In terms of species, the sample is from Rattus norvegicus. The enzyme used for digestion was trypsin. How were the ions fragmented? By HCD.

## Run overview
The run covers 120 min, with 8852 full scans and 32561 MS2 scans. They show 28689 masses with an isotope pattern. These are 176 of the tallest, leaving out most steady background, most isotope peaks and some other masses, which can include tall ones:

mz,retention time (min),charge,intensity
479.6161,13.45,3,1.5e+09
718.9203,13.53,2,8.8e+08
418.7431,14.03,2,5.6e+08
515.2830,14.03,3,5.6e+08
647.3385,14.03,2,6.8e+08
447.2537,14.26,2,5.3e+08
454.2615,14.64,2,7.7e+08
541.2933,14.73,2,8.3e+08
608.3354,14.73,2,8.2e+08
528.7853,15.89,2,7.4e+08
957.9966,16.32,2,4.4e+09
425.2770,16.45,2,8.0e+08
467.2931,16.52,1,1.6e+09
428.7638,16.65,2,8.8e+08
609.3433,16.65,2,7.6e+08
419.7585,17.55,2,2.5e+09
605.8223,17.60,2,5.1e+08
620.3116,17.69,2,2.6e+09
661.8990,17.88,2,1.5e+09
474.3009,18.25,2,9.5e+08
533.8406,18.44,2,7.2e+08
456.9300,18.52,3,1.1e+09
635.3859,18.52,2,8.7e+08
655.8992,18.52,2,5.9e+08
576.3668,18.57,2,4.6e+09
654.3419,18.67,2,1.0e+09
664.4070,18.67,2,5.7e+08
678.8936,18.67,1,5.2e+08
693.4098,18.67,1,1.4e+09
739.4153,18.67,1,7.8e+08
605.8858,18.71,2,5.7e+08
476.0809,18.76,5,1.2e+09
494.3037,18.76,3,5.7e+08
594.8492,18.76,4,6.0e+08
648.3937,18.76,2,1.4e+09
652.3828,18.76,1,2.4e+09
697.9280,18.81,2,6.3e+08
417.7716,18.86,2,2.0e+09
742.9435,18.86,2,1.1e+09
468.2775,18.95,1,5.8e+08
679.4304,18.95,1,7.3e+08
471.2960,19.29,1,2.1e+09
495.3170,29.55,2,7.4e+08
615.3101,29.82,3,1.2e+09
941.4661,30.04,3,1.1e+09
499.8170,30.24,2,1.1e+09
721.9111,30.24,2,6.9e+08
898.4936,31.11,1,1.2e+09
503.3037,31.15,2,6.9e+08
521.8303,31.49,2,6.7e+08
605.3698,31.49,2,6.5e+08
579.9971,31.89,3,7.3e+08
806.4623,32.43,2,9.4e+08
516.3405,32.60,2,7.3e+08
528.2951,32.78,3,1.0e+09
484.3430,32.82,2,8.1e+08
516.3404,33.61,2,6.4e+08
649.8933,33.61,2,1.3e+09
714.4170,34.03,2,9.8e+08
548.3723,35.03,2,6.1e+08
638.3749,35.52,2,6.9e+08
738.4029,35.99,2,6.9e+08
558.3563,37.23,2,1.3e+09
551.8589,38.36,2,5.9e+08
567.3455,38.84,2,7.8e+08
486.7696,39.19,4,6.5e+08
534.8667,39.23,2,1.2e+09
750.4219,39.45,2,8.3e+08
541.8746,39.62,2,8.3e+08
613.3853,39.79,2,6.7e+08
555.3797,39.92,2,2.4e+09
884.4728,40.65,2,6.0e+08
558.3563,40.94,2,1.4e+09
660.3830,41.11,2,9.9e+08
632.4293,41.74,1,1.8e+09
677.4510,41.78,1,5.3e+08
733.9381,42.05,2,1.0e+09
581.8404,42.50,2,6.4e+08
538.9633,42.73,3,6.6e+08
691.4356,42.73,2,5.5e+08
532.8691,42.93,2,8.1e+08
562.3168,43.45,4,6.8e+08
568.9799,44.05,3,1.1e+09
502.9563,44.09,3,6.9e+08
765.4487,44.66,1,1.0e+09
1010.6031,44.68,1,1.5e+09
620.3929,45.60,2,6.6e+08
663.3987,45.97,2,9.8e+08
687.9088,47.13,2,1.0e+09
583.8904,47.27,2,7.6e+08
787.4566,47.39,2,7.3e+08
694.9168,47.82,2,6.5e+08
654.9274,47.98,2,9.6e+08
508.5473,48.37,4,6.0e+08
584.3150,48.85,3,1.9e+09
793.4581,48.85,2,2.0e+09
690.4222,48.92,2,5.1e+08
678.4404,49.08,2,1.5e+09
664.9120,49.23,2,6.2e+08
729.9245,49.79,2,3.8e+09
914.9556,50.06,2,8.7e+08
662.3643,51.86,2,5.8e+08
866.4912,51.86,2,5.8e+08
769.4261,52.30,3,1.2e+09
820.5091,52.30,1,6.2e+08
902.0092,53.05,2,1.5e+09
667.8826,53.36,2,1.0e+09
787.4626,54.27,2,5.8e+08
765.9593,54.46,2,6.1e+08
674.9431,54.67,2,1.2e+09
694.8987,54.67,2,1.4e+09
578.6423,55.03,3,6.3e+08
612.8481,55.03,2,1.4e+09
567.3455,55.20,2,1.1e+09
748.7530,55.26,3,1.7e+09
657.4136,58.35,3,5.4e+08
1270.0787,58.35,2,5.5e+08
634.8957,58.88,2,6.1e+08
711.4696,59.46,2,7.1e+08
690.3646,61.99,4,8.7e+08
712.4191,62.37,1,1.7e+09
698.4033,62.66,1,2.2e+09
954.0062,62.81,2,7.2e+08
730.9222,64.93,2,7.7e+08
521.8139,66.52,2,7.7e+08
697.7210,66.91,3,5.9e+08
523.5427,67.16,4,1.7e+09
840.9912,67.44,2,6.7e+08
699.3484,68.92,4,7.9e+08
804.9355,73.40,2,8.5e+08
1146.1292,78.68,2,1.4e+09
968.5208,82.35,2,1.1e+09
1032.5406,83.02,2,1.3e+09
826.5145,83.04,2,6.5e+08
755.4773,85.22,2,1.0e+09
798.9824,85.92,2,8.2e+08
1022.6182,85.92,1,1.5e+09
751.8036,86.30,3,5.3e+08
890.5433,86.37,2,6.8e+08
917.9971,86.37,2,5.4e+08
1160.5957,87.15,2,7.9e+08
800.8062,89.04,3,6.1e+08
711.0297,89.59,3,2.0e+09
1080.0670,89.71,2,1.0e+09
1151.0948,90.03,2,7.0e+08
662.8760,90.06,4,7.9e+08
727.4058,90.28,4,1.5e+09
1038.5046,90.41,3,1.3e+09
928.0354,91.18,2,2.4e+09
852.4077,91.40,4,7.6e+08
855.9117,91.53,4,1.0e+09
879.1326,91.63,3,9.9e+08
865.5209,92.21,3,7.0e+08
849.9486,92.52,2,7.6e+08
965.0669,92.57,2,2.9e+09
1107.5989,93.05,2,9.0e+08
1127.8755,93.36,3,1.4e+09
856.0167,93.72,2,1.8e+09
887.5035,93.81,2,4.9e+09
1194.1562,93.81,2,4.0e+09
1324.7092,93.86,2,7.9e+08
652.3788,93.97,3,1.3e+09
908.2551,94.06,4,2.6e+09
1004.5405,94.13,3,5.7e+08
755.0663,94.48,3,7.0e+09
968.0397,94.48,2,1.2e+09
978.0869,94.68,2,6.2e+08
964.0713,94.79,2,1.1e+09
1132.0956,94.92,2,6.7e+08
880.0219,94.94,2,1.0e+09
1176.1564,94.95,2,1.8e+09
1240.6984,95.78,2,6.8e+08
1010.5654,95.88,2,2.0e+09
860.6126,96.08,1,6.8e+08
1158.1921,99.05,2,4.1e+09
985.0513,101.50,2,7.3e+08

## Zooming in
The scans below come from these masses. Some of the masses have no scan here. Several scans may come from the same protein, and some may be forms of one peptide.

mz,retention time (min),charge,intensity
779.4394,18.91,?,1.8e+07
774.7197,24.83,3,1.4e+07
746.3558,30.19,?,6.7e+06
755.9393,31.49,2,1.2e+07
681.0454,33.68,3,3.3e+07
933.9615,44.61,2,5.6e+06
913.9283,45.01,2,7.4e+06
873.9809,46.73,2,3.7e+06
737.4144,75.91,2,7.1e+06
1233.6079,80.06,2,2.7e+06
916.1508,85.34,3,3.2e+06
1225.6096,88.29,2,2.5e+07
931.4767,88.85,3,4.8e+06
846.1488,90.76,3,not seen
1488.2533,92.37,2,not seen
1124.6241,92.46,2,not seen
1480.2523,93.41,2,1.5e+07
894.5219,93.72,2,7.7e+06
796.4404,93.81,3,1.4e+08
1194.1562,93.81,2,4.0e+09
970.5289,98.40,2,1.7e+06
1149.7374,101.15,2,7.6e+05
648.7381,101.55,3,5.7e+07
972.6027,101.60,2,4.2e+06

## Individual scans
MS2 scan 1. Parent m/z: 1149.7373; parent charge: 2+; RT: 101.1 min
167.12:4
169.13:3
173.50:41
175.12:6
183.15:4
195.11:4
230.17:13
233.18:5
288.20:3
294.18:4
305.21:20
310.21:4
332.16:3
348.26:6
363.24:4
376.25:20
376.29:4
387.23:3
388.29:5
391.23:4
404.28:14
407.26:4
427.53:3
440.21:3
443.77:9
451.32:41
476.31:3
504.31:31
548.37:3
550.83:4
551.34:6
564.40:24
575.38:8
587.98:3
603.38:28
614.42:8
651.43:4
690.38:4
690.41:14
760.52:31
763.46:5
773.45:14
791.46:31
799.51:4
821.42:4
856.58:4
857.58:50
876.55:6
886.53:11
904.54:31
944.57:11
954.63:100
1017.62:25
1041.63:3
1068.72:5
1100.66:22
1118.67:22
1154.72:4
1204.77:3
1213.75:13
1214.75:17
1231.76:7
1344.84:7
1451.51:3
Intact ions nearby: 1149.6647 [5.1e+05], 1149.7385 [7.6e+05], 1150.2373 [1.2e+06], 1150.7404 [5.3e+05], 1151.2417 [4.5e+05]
Identified fragments: 167.12 is PP-CO internal; 195.11 is PP internal; 294.18 is PPV internal; 305.21 is whole tag; 310.21 is PVL internal; 348.26 is a(1); 376.25 is b(1); 391.23 is PPPV internal; 407.26 is PPVL internal; 451.32 is y(1); 476.31 is a(2); 504.31 is b(2); 564.40 is y(2); 575.38 is a(3); 603.38 is b(3); 690.41 is b(4); 760.52 is y(4); 763.46 is a(5); 773.45 is b(5)-H2O; 791.46 is b(5); 857.58 is y(5); 876.55 is a(6); 886.53 is b(6)-H2O; 904.54 is b(6); 954.63 is y(6); 1017.62 is b(7); 1100.66 is b(8)-H2O; 1118.67 is b(8); 1213.75 is b(9)-H2O; 1214.75 is b(9)-H2O iso1; 1231.76 is b(9); 1344.84 is b(10)
Sequence: [TMTpro]-AQVSTLLTLLPPPVLK[TMTpro]
Probability: 99%

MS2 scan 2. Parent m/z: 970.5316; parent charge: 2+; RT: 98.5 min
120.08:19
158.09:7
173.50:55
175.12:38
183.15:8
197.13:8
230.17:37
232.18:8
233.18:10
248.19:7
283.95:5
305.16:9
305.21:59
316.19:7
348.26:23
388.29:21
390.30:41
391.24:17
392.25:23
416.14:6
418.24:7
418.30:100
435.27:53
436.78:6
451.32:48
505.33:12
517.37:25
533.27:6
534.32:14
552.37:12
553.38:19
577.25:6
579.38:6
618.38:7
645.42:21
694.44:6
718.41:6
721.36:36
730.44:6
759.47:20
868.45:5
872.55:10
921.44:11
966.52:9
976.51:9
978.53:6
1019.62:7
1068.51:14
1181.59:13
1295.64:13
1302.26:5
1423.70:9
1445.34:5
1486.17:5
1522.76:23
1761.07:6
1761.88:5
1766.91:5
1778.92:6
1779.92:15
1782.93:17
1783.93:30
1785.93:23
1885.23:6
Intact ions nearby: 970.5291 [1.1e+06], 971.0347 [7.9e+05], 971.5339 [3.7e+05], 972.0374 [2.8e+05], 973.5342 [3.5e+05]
Identified fragments: 120.08 is imm F; 158.09 is y(1)-NH3; 175.12 is y(1); 305.16 is y(2)-NH3; 305.21 is whole tag; 390.30 is a(1); 416.14 is EGND internal; 418.24 is y(3)-NH3; 418.30 is b(1); 435.27 is y(3); 517.37 is b(2); 533.27 is y(4)-NH3; 645.42 is b(3); 721.36 is y(6); 759.47 is b(4); 872.55 is b(5); 921.44 is y(8); 1019.62 is b(6); 1068.51 is y(9); 1181.59 is y(10); 1295.64 is y(11); 1423.70 is y(12); 1522.76 is y(13)
Sequence: [TMTpro]-LVQNLFAEGNDLFR
Probability: 99%

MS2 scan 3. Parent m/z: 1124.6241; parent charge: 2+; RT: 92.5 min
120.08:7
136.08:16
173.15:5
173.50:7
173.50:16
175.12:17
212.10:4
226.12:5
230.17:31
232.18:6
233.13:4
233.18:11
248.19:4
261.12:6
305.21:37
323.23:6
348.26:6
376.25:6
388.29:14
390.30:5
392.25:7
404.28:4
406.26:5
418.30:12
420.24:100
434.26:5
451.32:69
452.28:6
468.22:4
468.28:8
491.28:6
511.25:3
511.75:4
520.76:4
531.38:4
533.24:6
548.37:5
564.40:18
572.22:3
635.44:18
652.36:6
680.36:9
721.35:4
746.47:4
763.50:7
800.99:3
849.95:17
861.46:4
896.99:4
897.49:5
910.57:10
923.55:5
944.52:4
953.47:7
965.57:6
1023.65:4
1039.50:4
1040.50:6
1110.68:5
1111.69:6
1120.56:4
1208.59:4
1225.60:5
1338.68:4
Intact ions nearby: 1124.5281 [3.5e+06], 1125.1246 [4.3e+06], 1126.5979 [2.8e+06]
Identified fragments: 120.08 is imm F; 136.08 is imm Y; 233.13 is PY-CO internal; 261.12 is PY internal; 305.21 is whole tag; 392.25 is a(1); 420.24 is b(1); 451.32 is y(1); 533.24 is PYSGQ internal; 564.40 is y(2); 635.44 is y(3); 652.36 is a(3); 680.36 is b(3); 746.47 is y(4)-NH3; 763.50 is y(4); 910.57 is y(5); 1023.65 is y(6); 1039.50 is b(7); 1110.68 is y(7); 1111.69 is y(7) iso1; 1120.56 is b(8)-H2O; 1225.60 is b(9); 1338.68 is b(10)
Sequence: [TMTpro]-DPYSGQSVSLFQALK[TMTpro]
Probability: 99%

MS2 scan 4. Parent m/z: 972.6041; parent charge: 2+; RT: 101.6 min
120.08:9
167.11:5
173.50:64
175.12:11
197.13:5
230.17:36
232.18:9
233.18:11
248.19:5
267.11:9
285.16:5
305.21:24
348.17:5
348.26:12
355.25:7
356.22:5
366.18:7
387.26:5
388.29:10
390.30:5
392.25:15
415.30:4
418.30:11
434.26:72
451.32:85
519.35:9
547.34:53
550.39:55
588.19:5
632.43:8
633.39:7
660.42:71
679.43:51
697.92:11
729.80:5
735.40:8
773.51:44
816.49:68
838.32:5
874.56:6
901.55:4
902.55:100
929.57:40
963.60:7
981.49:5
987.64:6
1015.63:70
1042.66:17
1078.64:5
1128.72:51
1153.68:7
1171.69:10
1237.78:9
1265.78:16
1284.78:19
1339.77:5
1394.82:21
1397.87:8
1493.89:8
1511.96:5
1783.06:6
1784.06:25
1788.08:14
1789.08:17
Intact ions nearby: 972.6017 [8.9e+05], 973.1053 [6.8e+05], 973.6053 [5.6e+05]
Identified fragments: 267.11 is HE internal; 305.21 is whole tag; 348.17 is HEV-H2O internal; 356.22 is LLE internal; 366.18 is HEV internal; 434.26 is b(1); 451.32 is y(1); 519.35 is a(2); 547.34 is b(2); 550.39 is y(2); 632.43 is a(3); 633.39 is b(8)(2+); 660.42 is b(3); 679.43 is y(3); 697.92 is b(9)(2+); 773.51 is b(4); 816.49 is y(4); 874.56 is a(5); 902.55 is b(5); 929.57 is y(5); 963.60 is prec-H2O(2+); 987.64 is a(6); 1015.63 is b(6); 1042.66 is y(6); 1128.72 is b(7); 1153.68 is y(7)-H2O; 1171.69 is y(7); 1237.78 is a(8); 1265.78 is b(8); 1284.78 is y(8); 1394.82 is b(9); 1397.87 is y(9); 1493.89 is b(10)
Sequence: [TMTpro]-ELLLEILHEVK[TMTpro]
Probability: 99%

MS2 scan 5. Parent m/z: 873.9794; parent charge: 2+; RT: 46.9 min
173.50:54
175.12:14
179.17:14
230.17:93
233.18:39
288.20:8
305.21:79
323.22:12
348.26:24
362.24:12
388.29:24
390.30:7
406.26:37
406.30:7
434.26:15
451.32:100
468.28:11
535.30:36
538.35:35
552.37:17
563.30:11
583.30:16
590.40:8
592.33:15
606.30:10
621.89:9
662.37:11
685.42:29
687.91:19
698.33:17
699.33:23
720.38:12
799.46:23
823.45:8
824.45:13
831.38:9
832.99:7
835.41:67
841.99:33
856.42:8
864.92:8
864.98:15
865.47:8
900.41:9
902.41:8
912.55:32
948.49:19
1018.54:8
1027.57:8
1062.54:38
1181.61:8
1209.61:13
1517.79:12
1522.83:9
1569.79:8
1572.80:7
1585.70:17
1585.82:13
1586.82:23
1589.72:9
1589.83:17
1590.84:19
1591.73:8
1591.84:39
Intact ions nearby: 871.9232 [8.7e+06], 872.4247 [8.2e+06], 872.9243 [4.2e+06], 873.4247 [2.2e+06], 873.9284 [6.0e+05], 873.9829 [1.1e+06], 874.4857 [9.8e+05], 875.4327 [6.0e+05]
Identified fragments: 305.21 is whole tag; 406.26 is b(1); 451.32 is y(1); 535.30 is b(2); 538.35 is y(2); 592.33 is b(3); 685.42 is y(3); 720.38 is b(4); 799.46 is y(4); 835.41 is b(5); 864.98 is prec-H2O(2+); 865.47 is prec-NH3(2+); 912.55 is y(5); 948.49 is b(6); 1027.57 is y(6); 1062.54 is b(7); 1181.61 is a(8); 1209.61 is b(8)
Sequence: [TMTpro]-TEGQDLNFSK[TMTpro]
Probability: 99%

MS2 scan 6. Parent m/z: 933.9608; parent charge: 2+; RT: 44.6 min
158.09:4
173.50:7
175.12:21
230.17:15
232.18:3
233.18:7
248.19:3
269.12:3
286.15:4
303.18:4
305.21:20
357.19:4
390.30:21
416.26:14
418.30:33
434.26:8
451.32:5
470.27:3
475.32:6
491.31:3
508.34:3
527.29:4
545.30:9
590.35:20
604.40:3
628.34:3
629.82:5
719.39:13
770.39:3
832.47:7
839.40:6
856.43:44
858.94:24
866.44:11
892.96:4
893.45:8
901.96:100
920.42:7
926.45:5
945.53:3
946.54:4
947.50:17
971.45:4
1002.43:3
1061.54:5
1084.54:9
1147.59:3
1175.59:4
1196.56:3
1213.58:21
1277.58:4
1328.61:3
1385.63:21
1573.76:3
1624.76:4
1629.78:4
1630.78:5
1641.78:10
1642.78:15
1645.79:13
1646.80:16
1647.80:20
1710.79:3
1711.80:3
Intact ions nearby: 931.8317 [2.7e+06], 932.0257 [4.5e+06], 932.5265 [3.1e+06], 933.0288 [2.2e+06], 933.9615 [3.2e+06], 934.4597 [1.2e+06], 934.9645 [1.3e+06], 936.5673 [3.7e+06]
Identified fragments: 158.09 is y(1)-NH3; 175.12 is y(1); 286.15 is y(2)-NH3; 303.18 is y(2); 305.21 is whole tag; 390.30 is a(1); 416.26 is y(3); 418.30 is b(1); 475.32 is b(2); 527.29 is y(4)-H2O; 545.30 is y(4); 590.35 is b(3); 628.34 is y(5)-CH4SO; 719.39 is b(4); 832.47 is b(5); 856.43 is y(7)-CH4SO; 901.96 is prec-CH4SO(2+); 920.42 is y(7); 947.50 is b(6); 971.45 is y(8)-CH4SO; 1061.54 is b(7); 1084.54 is y(9)-CH4SO; 1147.59 is a(8); 1175.59 is b(8); 1213.58 is y(10)-CH4SO; 1277.58 is y(10); 1328.61 is y(11)-CH4SO; 1385.63 is y(12)-CH4SO
Sequence: [TMTpro]-IGDELDNNM[Oxidation]ELQR
Probability: 99%

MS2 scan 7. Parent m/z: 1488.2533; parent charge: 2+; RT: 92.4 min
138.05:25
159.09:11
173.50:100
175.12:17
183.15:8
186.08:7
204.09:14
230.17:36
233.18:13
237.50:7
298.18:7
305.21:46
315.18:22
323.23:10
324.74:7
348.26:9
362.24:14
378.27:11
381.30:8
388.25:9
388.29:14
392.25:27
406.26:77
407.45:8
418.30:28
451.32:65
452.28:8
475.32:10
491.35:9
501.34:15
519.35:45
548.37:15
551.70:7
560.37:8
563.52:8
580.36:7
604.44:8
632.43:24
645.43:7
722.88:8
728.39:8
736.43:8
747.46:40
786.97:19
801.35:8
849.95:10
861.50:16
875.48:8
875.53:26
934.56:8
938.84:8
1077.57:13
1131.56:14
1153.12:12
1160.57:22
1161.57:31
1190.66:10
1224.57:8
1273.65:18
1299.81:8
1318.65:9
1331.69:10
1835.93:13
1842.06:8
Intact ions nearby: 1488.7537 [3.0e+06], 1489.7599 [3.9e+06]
Identified fragments: 175.12 is y(1); 305.21 is whole tag; 315.18 is y(3)-CH4SO; 378.27 is a(1); 406.26 is b(1); 491.35 is a(2); 501.34 is b(2)-H2O; 519.35 is b(2); 604.44 is a(3); 632.43 is b(3); 747.46 is b(4); 861.50 is b(5); 1077.57 is b(7); 1160.57 is y(10)-CH4SO; 1161.57 is y(10)-CH4SO iso1; 1190.66 is b(8); 1224.57 is y(10); 1273.65 is y(11)-CH4SO
Sequence: [TMTpro]-TIIDNTDLGYEVLPINTQYEGM[Oxidation]R
Probability: 90%

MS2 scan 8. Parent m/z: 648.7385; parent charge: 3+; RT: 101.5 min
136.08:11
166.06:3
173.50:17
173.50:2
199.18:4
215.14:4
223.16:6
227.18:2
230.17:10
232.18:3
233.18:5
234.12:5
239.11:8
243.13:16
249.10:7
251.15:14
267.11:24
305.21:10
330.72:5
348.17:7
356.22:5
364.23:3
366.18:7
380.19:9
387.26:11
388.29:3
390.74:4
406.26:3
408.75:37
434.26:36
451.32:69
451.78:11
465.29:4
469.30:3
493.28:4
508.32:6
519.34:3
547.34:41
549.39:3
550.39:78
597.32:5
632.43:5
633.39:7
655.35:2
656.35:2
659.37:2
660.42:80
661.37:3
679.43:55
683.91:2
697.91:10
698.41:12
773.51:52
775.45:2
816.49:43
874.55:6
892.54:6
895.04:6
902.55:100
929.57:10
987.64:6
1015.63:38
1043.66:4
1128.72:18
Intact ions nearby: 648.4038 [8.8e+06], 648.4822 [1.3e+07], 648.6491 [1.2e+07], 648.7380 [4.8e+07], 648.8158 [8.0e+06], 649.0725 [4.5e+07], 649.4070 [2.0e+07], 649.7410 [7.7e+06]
Same neutral mass as scan 4, in a different charge state and at about the same time. The peaks in common include that scan's b(7), b(8)(2+), b(9)(2+), y(1), y(2), y(3), y(4) and y(5).
Identified fragments: 199.18 is LL-CO internal; 215.14 is LE-CO internal; 223.16 is LH-CO internal; 227.18 is LL internal; 239.11 is HE-CO internal; 243.13 is LE internal; 249.10 is HE-H2O internal; 251.15 is LH internal; 267.11 is HE internal; 305.21 is whole tag; 348.17 is HEV-H2O internal; 356.22 is LLE internal; 364.23 is ILH internal; 366.18 is HEV internal; 380.19 is LHE internal; 406.26 is a(1); 408.75 is y(4)(2+); 434.26 is b(1); 451.32 is y(1); 465.29 is y(5)(2+); 469.30 is LLLE internal; 493.28 is EILH internal; 519.34 is a(2); 547.34 is b(2); 550.39 is y(2); 632.43 is a(3); 633.39 is b(8)(2+); 660.42 is b(3); 679.43 is y(3); 697.91 is b(9)(2+); 698.41 is b(9)(2+) iso1; 773.51 is b(4); 816.49 is y(4); 874.55 is a(5); 902.55 is b(5); 929.57 is y(5); 987.64 is a(6); 1015.63 is b(6); 1128.72 is b(7)
Sequence: [TMTpro]-ELLLEILHEVK[TMTpro]
Probability: 99%

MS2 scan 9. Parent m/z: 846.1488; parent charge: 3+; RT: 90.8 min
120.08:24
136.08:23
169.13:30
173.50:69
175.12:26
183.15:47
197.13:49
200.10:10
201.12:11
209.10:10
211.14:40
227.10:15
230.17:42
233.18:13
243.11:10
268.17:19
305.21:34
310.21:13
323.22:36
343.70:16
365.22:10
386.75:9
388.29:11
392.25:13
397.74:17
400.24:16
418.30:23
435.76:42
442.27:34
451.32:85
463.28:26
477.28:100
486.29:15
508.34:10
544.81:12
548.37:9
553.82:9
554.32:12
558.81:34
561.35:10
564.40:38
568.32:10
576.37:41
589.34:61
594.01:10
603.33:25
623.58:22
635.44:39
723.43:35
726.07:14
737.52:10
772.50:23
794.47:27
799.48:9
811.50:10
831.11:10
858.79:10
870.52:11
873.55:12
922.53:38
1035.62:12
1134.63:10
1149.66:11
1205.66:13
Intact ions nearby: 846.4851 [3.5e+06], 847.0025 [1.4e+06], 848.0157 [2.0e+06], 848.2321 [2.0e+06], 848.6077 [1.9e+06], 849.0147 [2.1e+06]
Identified fragments: 120.08 is imm F; 305.21 is whole tag; 386.75 is y(4)(2+); 392.25 is b(1); 451.32 is y(1); 463.28 is b(2); 548.37 is a(3); 564.40 is y(2); 576.37 is b(3); 635.44 is y(3); 723.43 is b(4); 772.50 is y(4); 794.47 is b(5); 873.55 is y(5); 922.53 is b(6); 1035.62 is b(7); 1149.66 is b(8)
Sequence: [TMTpro]-SALFAQINQGESITHALK[TMTpro]
Probability: 99%

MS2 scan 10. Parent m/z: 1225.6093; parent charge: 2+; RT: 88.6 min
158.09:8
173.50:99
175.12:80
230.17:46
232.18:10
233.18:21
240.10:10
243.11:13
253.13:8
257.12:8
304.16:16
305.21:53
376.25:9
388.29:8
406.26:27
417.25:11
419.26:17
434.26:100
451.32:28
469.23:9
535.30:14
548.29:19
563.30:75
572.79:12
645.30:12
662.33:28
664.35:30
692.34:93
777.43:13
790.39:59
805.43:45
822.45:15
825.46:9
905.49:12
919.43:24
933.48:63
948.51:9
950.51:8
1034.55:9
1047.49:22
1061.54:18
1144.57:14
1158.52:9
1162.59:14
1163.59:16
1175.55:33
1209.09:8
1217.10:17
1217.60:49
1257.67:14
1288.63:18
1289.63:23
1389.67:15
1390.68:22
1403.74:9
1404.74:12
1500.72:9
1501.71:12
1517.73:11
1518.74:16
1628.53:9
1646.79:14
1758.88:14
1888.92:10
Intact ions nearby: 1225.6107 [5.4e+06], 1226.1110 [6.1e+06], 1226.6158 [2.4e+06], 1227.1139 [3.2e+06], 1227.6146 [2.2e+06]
Identified fragments: 158.09 is y(1)-NH3; 175.12 is y(1); 243.11 is QN internal; 257.12 is QQ internal; 304.16 is y(2); 305.21 is whole tag; 406.26 is a(1); 417.25 is y(3); 434.26 is b(1); 535.30 is a(2); 548.29 is y(4); 563.30 is b(2); 645.30 is y(5)-NH3; 662.33 is y(5); 664.35 is a(3); 692.34 is b(3); 777.43 is a(4); 790.39 is y(6); 805.43 is b(4); 905.49 is a(5); 919.43 is y(7); 933.48 is b(5); 1047.49 is y(8); 1061.54 is b(6); 1144.57 is b(7)-H2O; 1158.52 is y(9)-NH3; 1162.59 is b(7); 1163.59 is b(7) iso1; 1175.55 is y(9); 1217.10 is prec-NH3(2+); 1257.67 is b(8)-H2O; 1288.63 is y(10); 1289.63 is y(10) iso1; 1389.67 is y(11); 1390.68 is y(11) iso1; 1403.74 is b(9); 1404.74 is b(9) iso1; 1500.72 is y(12)-NH3; 1517.73 is y(12); 1518.74 is y(12) iso1; 1758.88 is y(14)
Sequence: [TMTpro]-EEELQQTLQQEQNMLER
Probability: 99%

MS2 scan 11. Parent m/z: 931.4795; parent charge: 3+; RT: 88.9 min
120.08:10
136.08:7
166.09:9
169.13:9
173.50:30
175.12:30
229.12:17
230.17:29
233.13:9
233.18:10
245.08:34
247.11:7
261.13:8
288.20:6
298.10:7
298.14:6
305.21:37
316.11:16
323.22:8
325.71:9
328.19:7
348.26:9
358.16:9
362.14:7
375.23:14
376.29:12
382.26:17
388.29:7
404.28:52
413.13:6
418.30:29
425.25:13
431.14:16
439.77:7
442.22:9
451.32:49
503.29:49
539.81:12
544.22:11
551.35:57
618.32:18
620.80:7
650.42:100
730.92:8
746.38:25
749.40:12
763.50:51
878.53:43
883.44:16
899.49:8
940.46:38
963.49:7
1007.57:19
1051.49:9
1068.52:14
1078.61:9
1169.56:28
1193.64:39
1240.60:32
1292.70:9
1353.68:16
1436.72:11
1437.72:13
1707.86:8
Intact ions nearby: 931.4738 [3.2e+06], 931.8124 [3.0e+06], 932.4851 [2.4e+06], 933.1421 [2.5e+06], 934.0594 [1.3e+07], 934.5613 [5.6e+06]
Identified fragments: 120.08 is imm F; 175.12 is y(1); 229.12 is LD internal; 233.13 is M[Oxidation]I-CO internal; 245.08 is DE internal; 247.11 is VM[Oxidation] internal; 261.13 is M[Oxidation]I internal; 288.20 is y(2); 298.10 is DEA-H2O internal; 305.21 is whole tag; 316.11 is DEA internal; 328.19 is VLD internal; 358.16 is LDE internal; 362.14 is DVM[Oxidation] internal; 375.23 is y(3); 376.29 is a(1); 404.28 is b(1); 431.14 is DEAD internal; 442.22 is y(7)(2+); 503.29 is y(4); 551.35 is b(2); 618.32 is y(5); 620.80 is y(11)(2+); 650.42 is b(3); 746.38 is y(6); 763.50 is b(4); 878.53 is b(5); 883.44 is y(7); 940.46 is y(8); 1007.57 is b(6); 1051.49 is y(9)-NH3; 1068.52 is y(9); 1078.61 is b(7); 1169.56 is y(10); 1193.64 is b(8); 1240.60 is y(11); 1292.70 is b(9); 1353.68 is y(12); 1436.72 is y(13)-CH4SO; 1437.72 is y(13)-CH4SO iso1
Sequence: [TMTpro]-VFVLDEADVM[Oxidation]IATQGHQDQSIR
Probability: 99%

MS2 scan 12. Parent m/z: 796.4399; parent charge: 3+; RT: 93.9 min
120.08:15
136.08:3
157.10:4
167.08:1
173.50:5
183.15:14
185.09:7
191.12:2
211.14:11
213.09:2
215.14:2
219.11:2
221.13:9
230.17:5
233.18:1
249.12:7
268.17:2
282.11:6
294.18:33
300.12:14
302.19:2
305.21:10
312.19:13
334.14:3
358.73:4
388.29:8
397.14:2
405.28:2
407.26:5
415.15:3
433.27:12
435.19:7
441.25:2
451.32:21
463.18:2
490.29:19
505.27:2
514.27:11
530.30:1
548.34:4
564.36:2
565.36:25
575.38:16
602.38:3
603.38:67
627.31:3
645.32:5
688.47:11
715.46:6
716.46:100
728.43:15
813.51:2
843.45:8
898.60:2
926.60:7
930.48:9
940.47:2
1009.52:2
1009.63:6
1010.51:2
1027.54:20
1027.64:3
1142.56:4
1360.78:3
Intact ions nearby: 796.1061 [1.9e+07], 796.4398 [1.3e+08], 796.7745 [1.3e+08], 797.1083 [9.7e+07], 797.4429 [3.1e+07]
Identified fragments: 120.08 is imm F; 136.08 is imm Y; 157.10 is PS-CO internal; 167.08 is PS-H2O internal; 183.15 is LP-CO internal; 185.09 is PS internal; 191.12 is FA-CO internal; 211.14 is LP internal; 213.09 is DP internal; 215.14 is LT internal; 219.11 is FA internal; 221.13 is TF-CO internal; 249.12 is TF internal; 282.11 is DPS-H2O internal; 294.18 is PLT-H2O internal; 300.12 is DPS internal; 305.21 is whole tag; 312.19 is PLT internal; 334.14 is FAD internal; 405.28 is a(1); 415.15 is DPSD internal; 433.27 is b(1); 435.19 is TFAD internal; 451.32 is y(1); 463.18 is PSDY internal; 490.29 is b(2); 505.27 is y(6)-H2O(2+); 514.27 is y(6)(2+); 530.30 is PLTFA internal; 548.34 is y(2)-NH3; 565.36 is y(2); 575.38 is a(3); 603.38 is b(3); 645.32 is PLTFAD internal; 688.47 is a(4); 716.46 is b(4); 728.43 is y(3); 813.51 is b(5); 843.45 is y(4); 898.60 is a(6); 926.60 is b(6); 930.48 is y(5); 1009.52 is y(6)-H2O; 1009.63 is b(7)-H2O; 1010.51 is y(6)-NH3; 1027.54 is y(6); 1027.64 is b(7); 1142.56 is y(7); 1360.78 is b(10)
Sequence: [TMTpro]-QGLLPLTFADPSDYNK[TMTpro]
Probability: 99%

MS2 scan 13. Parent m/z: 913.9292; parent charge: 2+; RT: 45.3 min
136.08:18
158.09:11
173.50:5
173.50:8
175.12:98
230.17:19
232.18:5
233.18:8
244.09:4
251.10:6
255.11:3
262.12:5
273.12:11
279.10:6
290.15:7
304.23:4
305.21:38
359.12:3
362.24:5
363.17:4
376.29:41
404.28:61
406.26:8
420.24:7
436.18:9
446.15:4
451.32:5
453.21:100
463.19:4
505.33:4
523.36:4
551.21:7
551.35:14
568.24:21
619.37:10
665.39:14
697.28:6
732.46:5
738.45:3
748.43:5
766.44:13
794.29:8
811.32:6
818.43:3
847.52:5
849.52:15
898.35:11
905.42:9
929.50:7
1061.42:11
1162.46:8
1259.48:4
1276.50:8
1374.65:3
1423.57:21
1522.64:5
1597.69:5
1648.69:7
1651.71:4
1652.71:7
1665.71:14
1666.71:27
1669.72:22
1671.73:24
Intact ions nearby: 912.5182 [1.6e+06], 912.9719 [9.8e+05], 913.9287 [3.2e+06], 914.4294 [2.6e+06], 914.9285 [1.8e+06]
Identified fragments: 136.08 is imm Y; 158.09 is y(1)-NH3; 175.12 is y(1); 244.09 is NE internal; 251.10 is YS internal; 262.12 is FN internal; 273.12 is y(2)-NH3; 279.10 is DY internal; 290.15 is y(2); 305.21 is whole tag; 359.12 is NED internal; 363.17 is FNT internal; 376.29 is a(1); 404.28 is b(1); 436.18 is y(3)-NH3; 446.15 is SNED internal; 453.21 is y(3); 523.36 is a(2); 551.21 is y(4)-NH3; 551.35 is b(2); 568.24 is y(4); 665.39 is b(3); 697.28 is y(5); 738.45 is a(4); 748.43 is b(4)-H2O; 766.44 is b(4); 794.29 is y(6)-NH3; 811.32 is y(6); 898.35 is y(7); 905.42 is prec-NH3(2+); 929.50 is b(5); 1061.42 is y(8); 1162.46 is y(9); 1259.48 is y(10)-NH3; 1276.50 is y(10); 1374.65 is b(9); 1423.57 is y(11)
Sequence: [TMTpro]-VFNTYSNEDYDR
Probability: 99%

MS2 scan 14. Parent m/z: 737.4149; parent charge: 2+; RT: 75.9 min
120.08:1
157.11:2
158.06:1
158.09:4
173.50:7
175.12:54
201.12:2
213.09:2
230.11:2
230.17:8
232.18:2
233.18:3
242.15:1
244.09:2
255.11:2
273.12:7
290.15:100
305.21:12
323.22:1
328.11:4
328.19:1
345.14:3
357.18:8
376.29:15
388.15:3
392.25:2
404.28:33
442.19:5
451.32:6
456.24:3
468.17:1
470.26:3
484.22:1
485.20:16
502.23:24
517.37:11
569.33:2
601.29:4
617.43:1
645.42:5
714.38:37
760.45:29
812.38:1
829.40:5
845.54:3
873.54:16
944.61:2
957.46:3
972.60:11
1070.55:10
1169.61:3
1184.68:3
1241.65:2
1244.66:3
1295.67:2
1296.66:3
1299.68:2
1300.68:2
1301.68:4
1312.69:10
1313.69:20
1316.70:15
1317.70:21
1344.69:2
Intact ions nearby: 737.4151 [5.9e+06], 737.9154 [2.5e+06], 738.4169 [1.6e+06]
Identified fragments: 157.11 is y(1)-H2O; 158.09 is y(1)-NH3; 175.12 is y(1); 213.09 is PD internal; 242.15 is LQ internal; 244.09 is QD internal; 273.12 is y(2)-NH3; 290.15 is y(2); 305.21 is whole tag; 328.11 is PDD internal; 328.19 is DLV internal; 357.18 is LQD internal; 376.29 is a(1); 388.15 is y(3)-NH3; 404.28 is b(1); 456.24 is QDLV internal; 470.26 is LQDL internal; 484.22 is y(4)-H2O; 485.20 is y(4)-NH3; 502.23 is y(4); 517.37 is b(2); 601.29 is y(5); 617.43 is a(3); 645.42 is b(3); 714.38 is y(6); 760.45 is b(4); 812.38 is y(7)-NH3; 829.40 is y(7); 845.54 is a(5); 873.54 is b(5); 944.61 is a(6); 957.46 is y(8); 972.60 is b(6); 1070.55 is y(9); 1184.68 is b(8)
Sequence: [TMTpro]-VLQDLVPDDR
Probability: 99%

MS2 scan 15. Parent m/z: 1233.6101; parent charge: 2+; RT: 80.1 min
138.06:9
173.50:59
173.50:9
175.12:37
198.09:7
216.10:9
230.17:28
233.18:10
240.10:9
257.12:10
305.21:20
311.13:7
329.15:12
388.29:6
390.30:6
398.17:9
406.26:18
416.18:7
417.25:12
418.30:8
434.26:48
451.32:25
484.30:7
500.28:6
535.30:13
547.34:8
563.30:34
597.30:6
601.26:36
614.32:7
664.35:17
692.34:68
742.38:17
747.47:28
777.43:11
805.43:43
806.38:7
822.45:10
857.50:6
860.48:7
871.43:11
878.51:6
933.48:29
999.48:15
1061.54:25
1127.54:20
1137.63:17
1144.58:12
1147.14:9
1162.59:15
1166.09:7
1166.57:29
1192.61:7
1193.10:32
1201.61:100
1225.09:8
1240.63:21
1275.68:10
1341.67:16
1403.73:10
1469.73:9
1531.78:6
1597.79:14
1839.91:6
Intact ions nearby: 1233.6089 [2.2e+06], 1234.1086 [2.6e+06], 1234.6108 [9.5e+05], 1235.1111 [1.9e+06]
Compared with scan 10, this peptide measures about 16.00 Da heavier. Recurring here: that scan's b(3), b(4), b(5), b(6), b(7), b(9), y(1) and y(3). Moved by the same mass: that scan's y(6) to 806.38.
Identified fragments: 175.12 is y(1); 305.21 is whole tag; 406.26 is a(1); 417.25 is y(3); 434.26 is b(1); 500.28 is y(4)-CH4SO; 535.30 is a(2); 563.30 is b(2); 614.32 is y(5)-CH4SO; 664.35 is a(3); 692.34 is b(3); 742.38 is y(6)-CH4SO; 777.43 is a(4); 805.43 is b(4); 806.38 is y(6); 871.43 is y(7)-CH4SO; 933.48 is b(5); 999.48 is y(8)-CH4SO; 1061.54 is b(6); 1127.54 is y(9)-CH4SO; 1144.58 is b(7)-H2O; 1162.59 is b(7); 1201.61 is prec-CH4SO(2+); 1225.09 is prec-NH3(2+); 1240.63 is y(10)-CH4SO; 1275.68 is b(8); 1341.67 is y(11)-CH4SO; 1403.73 is b(9); 1469.73 is y(12)-CH4SO; 1531.78 is b(10); 1597.79 is y(13)-CH4SO; 1839.91 is y(15)-CH4SO
Sequence: [TMTpro]-EEELQQTLQQEQNM[Oxidation]LER
Probability: 99%

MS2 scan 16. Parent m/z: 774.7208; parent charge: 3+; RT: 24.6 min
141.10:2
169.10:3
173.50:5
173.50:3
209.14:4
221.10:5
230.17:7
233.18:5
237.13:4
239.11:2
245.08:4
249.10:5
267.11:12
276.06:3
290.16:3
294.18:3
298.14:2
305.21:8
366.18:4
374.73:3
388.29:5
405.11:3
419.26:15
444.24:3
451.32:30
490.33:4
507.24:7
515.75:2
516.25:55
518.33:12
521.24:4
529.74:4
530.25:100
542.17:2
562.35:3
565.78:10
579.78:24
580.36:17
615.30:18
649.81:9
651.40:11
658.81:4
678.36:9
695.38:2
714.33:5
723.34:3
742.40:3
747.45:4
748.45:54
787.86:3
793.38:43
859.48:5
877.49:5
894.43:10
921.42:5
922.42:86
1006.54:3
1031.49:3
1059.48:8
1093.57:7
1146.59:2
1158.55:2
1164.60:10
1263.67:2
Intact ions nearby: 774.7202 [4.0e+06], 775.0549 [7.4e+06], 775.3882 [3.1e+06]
Identified fragments: 141.10 is PA-CO internal; 169.10 is PA internal; 209.14 is HV-CO internal; 237.13 is HV internal; 239.11 is EH-CO internal; 245.08 is DE internal; 249.10 is EH-H2O internal; 267.11 is EH internal; 276.06 is C[Carbamidomethyl]D internal; 298.14 is EPA internal; 305.21 is whole tag; 366.18 is EHV internal; 374.73 is y(4)(2+); 405.11 is C[Carbamidomethyl]DE internal; 419.26 is b(1); 451.32 is y(1); 490.33 is a(2); 518.33 is b(2); 521.24 is b(6)-H2O(2+); 530.25 is b(6)(2+); 542.17 is C[Carbamidomethyl]DEH internal; 562.35 is y(2)-H2O; 579.78 is b(7)(2+); 580.36 is y(2); 615.30 is b(8)(2+); 649.81 is b(9)-H2O(2+); 651.40 is y(3); 658.81 is b(9)(2+); 678.36 is b(3); 714.33 is b(10)-H2O(2+); 723.34 is b(10)(2+); 748.45 is y(4); 787.86 is b(11)(2+); 793.38 is b(4); 859.48 is y(5)-H2O; 877.49 is y(5); 894.43 is a(5); 922.42 is b(5); 1006.54 is y(6); 1031.49 is a(6); 1059.48 is b(6); 1093.57 is y(7); 1146.59 is y(8)-H2O; 1158.55 is b(7); 1164.60 is y(8); 1263.67 is y(9)
Sequence: [TMTpro]-NVC[Carbamidomethyl]DEHVASEEPAEK[TMTpro]
Probability: 99%

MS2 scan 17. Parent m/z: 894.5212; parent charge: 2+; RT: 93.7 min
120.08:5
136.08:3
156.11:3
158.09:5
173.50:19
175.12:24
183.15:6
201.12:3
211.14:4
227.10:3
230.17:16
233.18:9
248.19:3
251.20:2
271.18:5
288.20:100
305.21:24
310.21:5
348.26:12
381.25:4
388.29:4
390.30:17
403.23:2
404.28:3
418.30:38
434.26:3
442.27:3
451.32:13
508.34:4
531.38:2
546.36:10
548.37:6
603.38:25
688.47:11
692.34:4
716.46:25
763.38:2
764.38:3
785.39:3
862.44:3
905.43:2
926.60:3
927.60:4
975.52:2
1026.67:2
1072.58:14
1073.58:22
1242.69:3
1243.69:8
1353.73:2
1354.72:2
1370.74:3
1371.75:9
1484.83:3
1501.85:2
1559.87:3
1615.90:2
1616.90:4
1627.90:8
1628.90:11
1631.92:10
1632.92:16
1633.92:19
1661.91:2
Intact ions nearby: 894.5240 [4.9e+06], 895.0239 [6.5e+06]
Identified fragments: 158.09 is y(1)-NH3; 175.12 is y(1); 183.15 is LP-CO internal; 211.14 is LP internal; 271.18 is y(2)-NH3; 288.20 is y(2); 305.21 is whole tag; 310.21 is PIV internal; 381.25 is GLPI internal; 390.30 is a(1); 403.23 is y(3); 418.30 is b(1); 546.36 is b(2); 603.38 is b(3); 688.47 is a(4); 692.34 is y(6); 716.46 is b(4); 763.38 is y(7); 862.44 is y(8); 926.60 is b(6); 975.52 is y(9); 1072.58 is y(10); 1242.69 is y(12); 1353.73 is y(13)-NH3; 1354.72 is y(13)-NH3 iso1; 1370.74 is y(13)
Sequence: [TMTpro]-LQGLPIVAGTMDIR
Probability: 99%

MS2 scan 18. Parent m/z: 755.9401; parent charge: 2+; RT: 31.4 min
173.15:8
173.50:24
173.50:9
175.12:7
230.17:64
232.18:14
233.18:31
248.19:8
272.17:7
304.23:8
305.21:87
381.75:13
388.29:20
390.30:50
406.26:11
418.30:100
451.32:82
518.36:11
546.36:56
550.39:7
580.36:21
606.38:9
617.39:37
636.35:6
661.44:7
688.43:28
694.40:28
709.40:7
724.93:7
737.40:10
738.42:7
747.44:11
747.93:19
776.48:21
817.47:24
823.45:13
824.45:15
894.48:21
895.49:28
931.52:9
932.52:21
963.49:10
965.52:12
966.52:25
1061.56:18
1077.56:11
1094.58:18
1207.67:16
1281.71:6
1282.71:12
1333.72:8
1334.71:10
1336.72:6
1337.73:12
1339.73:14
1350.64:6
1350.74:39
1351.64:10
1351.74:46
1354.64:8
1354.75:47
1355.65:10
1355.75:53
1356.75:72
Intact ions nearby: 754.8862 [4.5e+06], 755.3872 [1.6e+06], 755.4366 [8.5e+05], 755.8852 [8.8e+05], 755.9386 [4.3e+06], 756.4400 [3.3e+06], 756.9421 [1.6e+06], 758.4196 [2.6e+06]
Identified fragments: 305.21 is whole tag; 390.30 is a(1); 418.30 is b(1); 451.32 is y(1); 518.36 is a(2); 546.36 is b(2); 580.36 is y(2); 617.39 is b(3); 688.43 is b(4); 694.40 is y(3); 817.47 is b(5); 823.45 is y(4); 894.48 is y(5); 931.52 is b(6); 965.52 is y(6)
Sequence: [TMTpro]-LQAAENEK[TMTpro]
Probability: 99%

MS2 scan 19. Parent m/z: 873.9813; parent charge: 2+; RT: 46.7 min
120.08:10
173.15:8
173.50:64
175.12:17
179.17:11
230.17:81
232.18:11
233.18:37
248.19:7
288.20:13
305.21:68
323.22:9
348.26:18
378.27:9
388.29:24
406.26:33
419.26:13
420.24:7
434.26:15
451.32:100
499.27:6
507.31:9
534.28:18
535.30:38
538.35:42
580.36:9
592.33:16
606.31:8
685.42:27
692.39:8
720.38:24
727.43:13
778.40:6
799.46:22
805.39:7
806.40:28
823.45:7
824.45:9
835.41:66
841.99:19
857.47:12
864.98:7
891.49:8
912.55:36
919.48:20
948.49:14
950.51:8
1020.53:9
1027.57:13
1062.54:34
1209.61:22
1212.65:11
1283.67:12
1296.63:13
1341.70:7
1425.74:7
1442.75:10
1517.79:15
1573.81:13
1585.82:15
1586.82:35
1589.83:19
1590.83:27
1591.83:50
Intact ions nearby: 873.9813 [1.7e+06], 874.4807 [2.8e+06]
Same precursor as scan 5 and at about the same time. The peaks in common include that scan's b(7), b(8), y(1), y(2), y(3), y(4), y(5) and y(6).
Identified fragments: 120.08 is imm F; 305.21 is whole tag; 378.27 is a(1); 406.26 is b(1); 451.32 is y(1); 507.31 is a(2); 535.30 is b(2); 538.35 is y(2); 592.33 is b(3); 685.42 is y(3); 692.39 is a(4); 720.38 is b(4); 799.46 is y(4); 835.41 is b(5); 864.98 is prec-H2O(2+); 912.55 is y(5); 948.49 is b(6); 1027.57 is y(6); 1062.54 is b(7); 1209.61 is b(8); 1212.65 is y(8); 1296.63 is b(9); 1341.70 is y(9)
Sequence: [TMTpro]-TEGQDLNFSK[TMTpro]
Probability: 99%

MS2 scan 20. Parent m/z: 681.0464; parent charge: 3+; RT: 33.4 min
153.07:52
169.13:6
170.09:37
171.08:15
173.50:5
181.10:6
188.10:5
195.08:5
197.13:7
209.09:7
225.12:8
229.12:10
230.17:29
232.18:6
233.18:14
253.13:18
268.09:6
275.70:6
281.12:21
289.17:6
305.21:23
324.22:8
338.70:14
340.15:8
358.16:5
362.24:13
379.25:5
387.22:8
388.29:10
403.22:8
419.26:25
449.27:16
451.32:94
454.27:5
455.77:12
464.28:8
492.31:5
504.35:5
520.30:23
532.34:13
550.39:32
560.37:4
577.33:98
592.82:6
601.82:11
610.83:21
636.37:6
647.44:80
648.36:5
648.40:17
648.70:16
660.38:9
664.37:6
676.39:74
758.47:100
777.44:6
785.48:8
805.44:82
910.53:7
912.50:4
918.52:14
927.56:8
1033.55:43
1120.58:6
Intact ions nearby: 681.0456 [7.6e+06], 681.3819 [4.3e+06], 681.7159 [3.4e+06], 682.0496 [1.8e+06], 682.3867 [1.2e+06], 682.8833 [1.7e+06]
Identified fragments: 169.13 is PV-CO internal; 197.13 is PV internal; 229.12 is VE internal; 275.70 is y(2)(2+); 305.21 is whole tag; 324.22 is y(3)(2+); 362.24 is b(1); 449.27 is b(2); 451.32 is y(1); 492.31 is a(3); 520.30 is b(3); 550.39 is y(2); 577.33 is b(4); 647.44 is y(3); 648.40 is a(5); 676.39 is b(5); 758.47 is y(4)-NH3; 777.44 is a(6); 805.44 is b(6); 918.52 is b(7)
Sequence: [TMTpro]-GSAGVELNSM[Oxidation]QPVK[TMTpro]
Probability: 99%

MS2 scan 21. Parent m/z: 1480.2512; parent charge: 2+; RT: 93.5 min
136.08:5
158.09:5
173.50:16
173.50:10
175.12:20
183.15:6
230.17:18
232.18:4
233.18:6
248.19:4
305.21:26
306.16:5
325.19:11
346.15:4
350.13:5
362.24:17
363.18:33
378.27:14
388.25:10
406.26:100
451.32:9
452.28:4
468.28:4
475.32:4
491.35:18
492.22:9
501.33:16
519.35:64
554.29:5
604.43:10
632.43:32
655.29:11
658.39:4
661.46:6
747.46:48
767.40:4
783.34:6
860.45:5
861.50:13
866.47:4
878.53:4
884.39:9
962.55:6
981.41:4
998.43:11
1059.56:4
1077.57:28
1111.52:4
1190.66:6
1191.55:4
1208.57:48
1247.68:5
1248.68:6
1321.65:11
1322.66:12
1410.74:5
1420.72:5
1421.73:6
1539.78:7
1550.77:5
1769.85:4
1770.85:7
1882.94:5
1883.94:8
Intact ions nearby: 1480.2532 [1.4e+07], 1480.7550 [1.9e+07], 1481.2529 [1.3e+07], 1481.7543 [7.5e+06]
Compared with scan 7, the neutral mass is about 16.00 Da lighter. The peaks in common include scan 7's b(1), b(2), b(3), b(4), b(5), b(7), b(8) and y(1). Shifted by that mass: scan 7's y(10) to 1208.57.
Identified fragments: 136.08 is imm Y; 158.09 is y(1)-NH3; 175.12 is y(1); 305.21 is whole tag; 306.16 is y(2); 325.19 is PIN internal; 346.15 is y(3)-NH3; 350.13 is GYE internal; 363.18 is y(3); 378.27 is a(1); 406.26 is b(1); 491.35 is a(2); 492.22 is y(4); 501.33 is b(2)-H2O; 519.35 is b(2); 554.29 is PINTQ internal; 604.43 is a(3); 632.43 is b(3); 655.29 is y(5); 747.46 is b(4); 783.34 is y(6); 861.50 is b(5); 884.39 is y(7); 962.55 is b(6); 981.41 is y(8)-NH3; 998.43 is y(8); 1059.56 is b(7)-H2O; 1077.57 is b(7); 1111.52 is y(9); 1190.66 is b(8); 1191.55 is y(10)-NH3; 1208.57 is y(10); 1247.68 is b(9); 1248.68 is b(9) iso1; 1321.65 is y(11); 1322.66 is y(11) iso1; 1410.74 is b(10); 1420.72 is y(12); 1421.73 is y(12) iso1; 1539.78 is b(11); 1769.85 is y(15); 1770.85 is y(15) iso1; 1882.94 is y(16); 1883.94 is y(16) iso1
Sequence: [TMTpro]-TIIDNTDLGYEVLPINTQYEGMR
Probability: 99%

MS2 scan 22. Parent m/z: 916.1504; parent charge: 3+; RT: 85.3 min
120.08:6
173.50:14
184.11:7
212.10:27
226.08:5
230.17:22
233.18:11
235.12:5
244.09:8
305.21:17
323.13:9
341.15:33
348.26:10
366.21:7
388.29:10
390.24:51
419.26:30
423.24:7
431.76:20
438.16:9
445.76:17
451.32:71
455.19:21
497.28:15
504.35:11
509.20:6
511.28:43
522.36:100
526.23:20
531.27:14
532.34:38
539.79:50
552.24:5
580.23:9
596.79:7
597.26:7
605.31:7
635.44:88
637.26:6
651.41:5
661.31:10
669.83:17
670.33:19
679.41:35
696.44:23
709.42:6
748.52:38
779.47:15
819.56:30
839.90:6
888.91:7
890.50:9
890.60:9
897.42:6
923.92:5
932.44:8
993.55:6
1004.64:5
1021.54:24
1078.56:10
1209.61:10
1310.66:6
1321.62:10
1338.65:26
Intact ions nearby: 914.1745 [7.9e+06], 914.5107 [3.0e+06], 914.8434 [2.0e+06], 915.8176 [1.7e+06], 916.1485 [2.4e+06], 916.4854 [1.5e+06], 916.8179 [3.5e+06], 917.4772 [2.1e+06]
Identified fragments: 120.08 is imm F; 305.21 is whole tag; 323.13 is EPN-H2O internal; 341.15 is EPN internal; 419.26 is b(1); 451.32 is y(1); 455.19 is PNEN internal; 504.35 is a(2); 522.36 is y(2); 526.23 is PNENA internal; 532.34 is b(2); 597.26 is PNENAA internal; 635.44 is y(3); 651.41 is a(3); 679.41 is b(3); 748.52 is y(4); 819.56 is y(5); 890.60 is y(6); 1004.64 is y(7); 1021.54 is b(6)-CH4SO; 1078.56 is b(7)-CH4SO; 1209.61 is b(8)-CH4SO; 1338.65 is b(9)-CH4SO
Sequence: [TMTpro]-NLFMQM[Oxidation]GMEPNENAAIIAK[TMTpro]
Probability: 40%
Competing matches: [TMTpro]-NLFM[Oxidation]QMGMEPNENAAIIAK[TMTpro] 35%; [TMTpro]-NLFMQMGM[Oxidation]EPNENAAIIAK[TMTpro] 15%

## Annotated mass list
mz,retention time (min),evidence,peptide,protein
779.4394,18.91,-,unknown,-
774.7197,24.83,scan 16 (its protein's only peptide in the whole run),[TMTpro]-NVC[Carbamidomethyl]DEHVASEEPAEK[TMTpro],Clcn6 (rests on one peptide)
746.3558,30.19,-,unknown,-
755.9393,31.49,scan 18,[TMTpro]-LQAAENEK[TMTpro],Ppp1r9a
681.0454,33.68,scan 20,[TMTpro]-GSAGVELNSM[Oxidation]QPVK[TMTpro],Slc2a3
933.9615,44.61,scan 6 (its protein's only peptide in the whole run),[TMTpro]-IGDELDNNM[Oxidation]ELQR,Apoptosis regulator BAX (A6JB36) (rests on one peptide)
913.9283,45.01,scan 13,[TMTpro]-VFNTYSNEDYDR,Ppp1r9a
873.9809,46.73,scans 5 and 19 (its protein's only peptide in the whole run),[TMTpro]-TEGQDLNFSK[TMTpro],Ralgdsl3 (rests on one peptide)
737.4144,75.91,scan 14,[TMTpro]-VLQDLVPDDR,Zfp512
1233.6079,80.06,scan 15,[TMTpro]-EEELQQTLQQEQNM[Oxidation]LER,Plec
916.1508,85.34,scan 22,[TMTpro]-NLFMQM[Oxidation]GMEPNENAAIIAK[TMTpro] (site uncertain),Ppp1r9a
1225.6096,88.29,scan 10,[TMTpro]-EEELQQTLQQEQNMLER,Plec
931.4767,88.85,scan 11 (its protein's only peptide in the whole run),[TMTpro]-VFVLDEADVM[Oxidation]IATQGHQDQSIR,Ddx19b (rests on one peptide)
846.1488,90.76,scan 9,[TMTpro]-SALFAQINQGESITHALK[TMTpro],Cap1
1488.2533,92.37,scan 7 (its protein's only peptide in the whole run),[TMTpro]-TIIDNTDLGYEVLPINTQYEGM[Oxidation]R,Slc25a46 (rests on one peptide)
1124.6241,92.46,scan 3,[TMTpro]-DPYSGQSVSLFQALK[TMTpro],Plec
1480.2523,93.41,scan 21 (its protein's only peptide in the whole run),[TMTpro]-TIIDNTDLGYEVLPINTQYEGMR,Slc25a46 (rests on one peptide)
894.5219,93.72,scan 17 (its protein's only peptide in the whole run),[TMTpro]-LQGLPIVAGTMDIR,Rbm12 (rests on one peptide)
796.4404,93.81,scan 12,[TMTpro]-QGLLPLTFADPSDYNK[TMTpro],Aco2
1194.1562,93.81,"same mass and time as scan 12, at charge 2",[TMTpro]-QGLLPLTFADPSDYNK[TMTpro],Aco2
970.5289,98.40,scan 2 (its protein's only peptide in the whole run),[TMTpro]-LVQNLFAEGNDLFR,Zc3h7b (rests on one peptide)
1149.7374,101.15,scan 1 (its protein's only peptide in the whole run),[TMTpro]-AQVSTLLTLLPPPVLK[TMTpro],Trappc14 (rests on one peptide)
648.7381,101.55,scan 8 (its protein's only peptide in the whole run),[TMTpro]-ELLLEILHEVK[TMTpro],Ero1a (rests on one peptide)
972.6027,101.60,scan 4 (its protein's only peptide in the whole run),[TMTpro]-ELLLEILHEVK[TMTpro],Ero1a (rests on one peptide)

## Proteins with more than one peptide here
- Scans 3, 10 and 15: 2 peptides of Plectin (Plec, P30427). These scans cover residues 2202-2218 and 3247-3261 of its 4687 residues.
- Scans 13, 18 and 22: 3 peptides of Neurabin-1 (Ppp1r9a, O35867). These scans cover residues 68-86, 467-478 and 702-709 of its 1095 residues.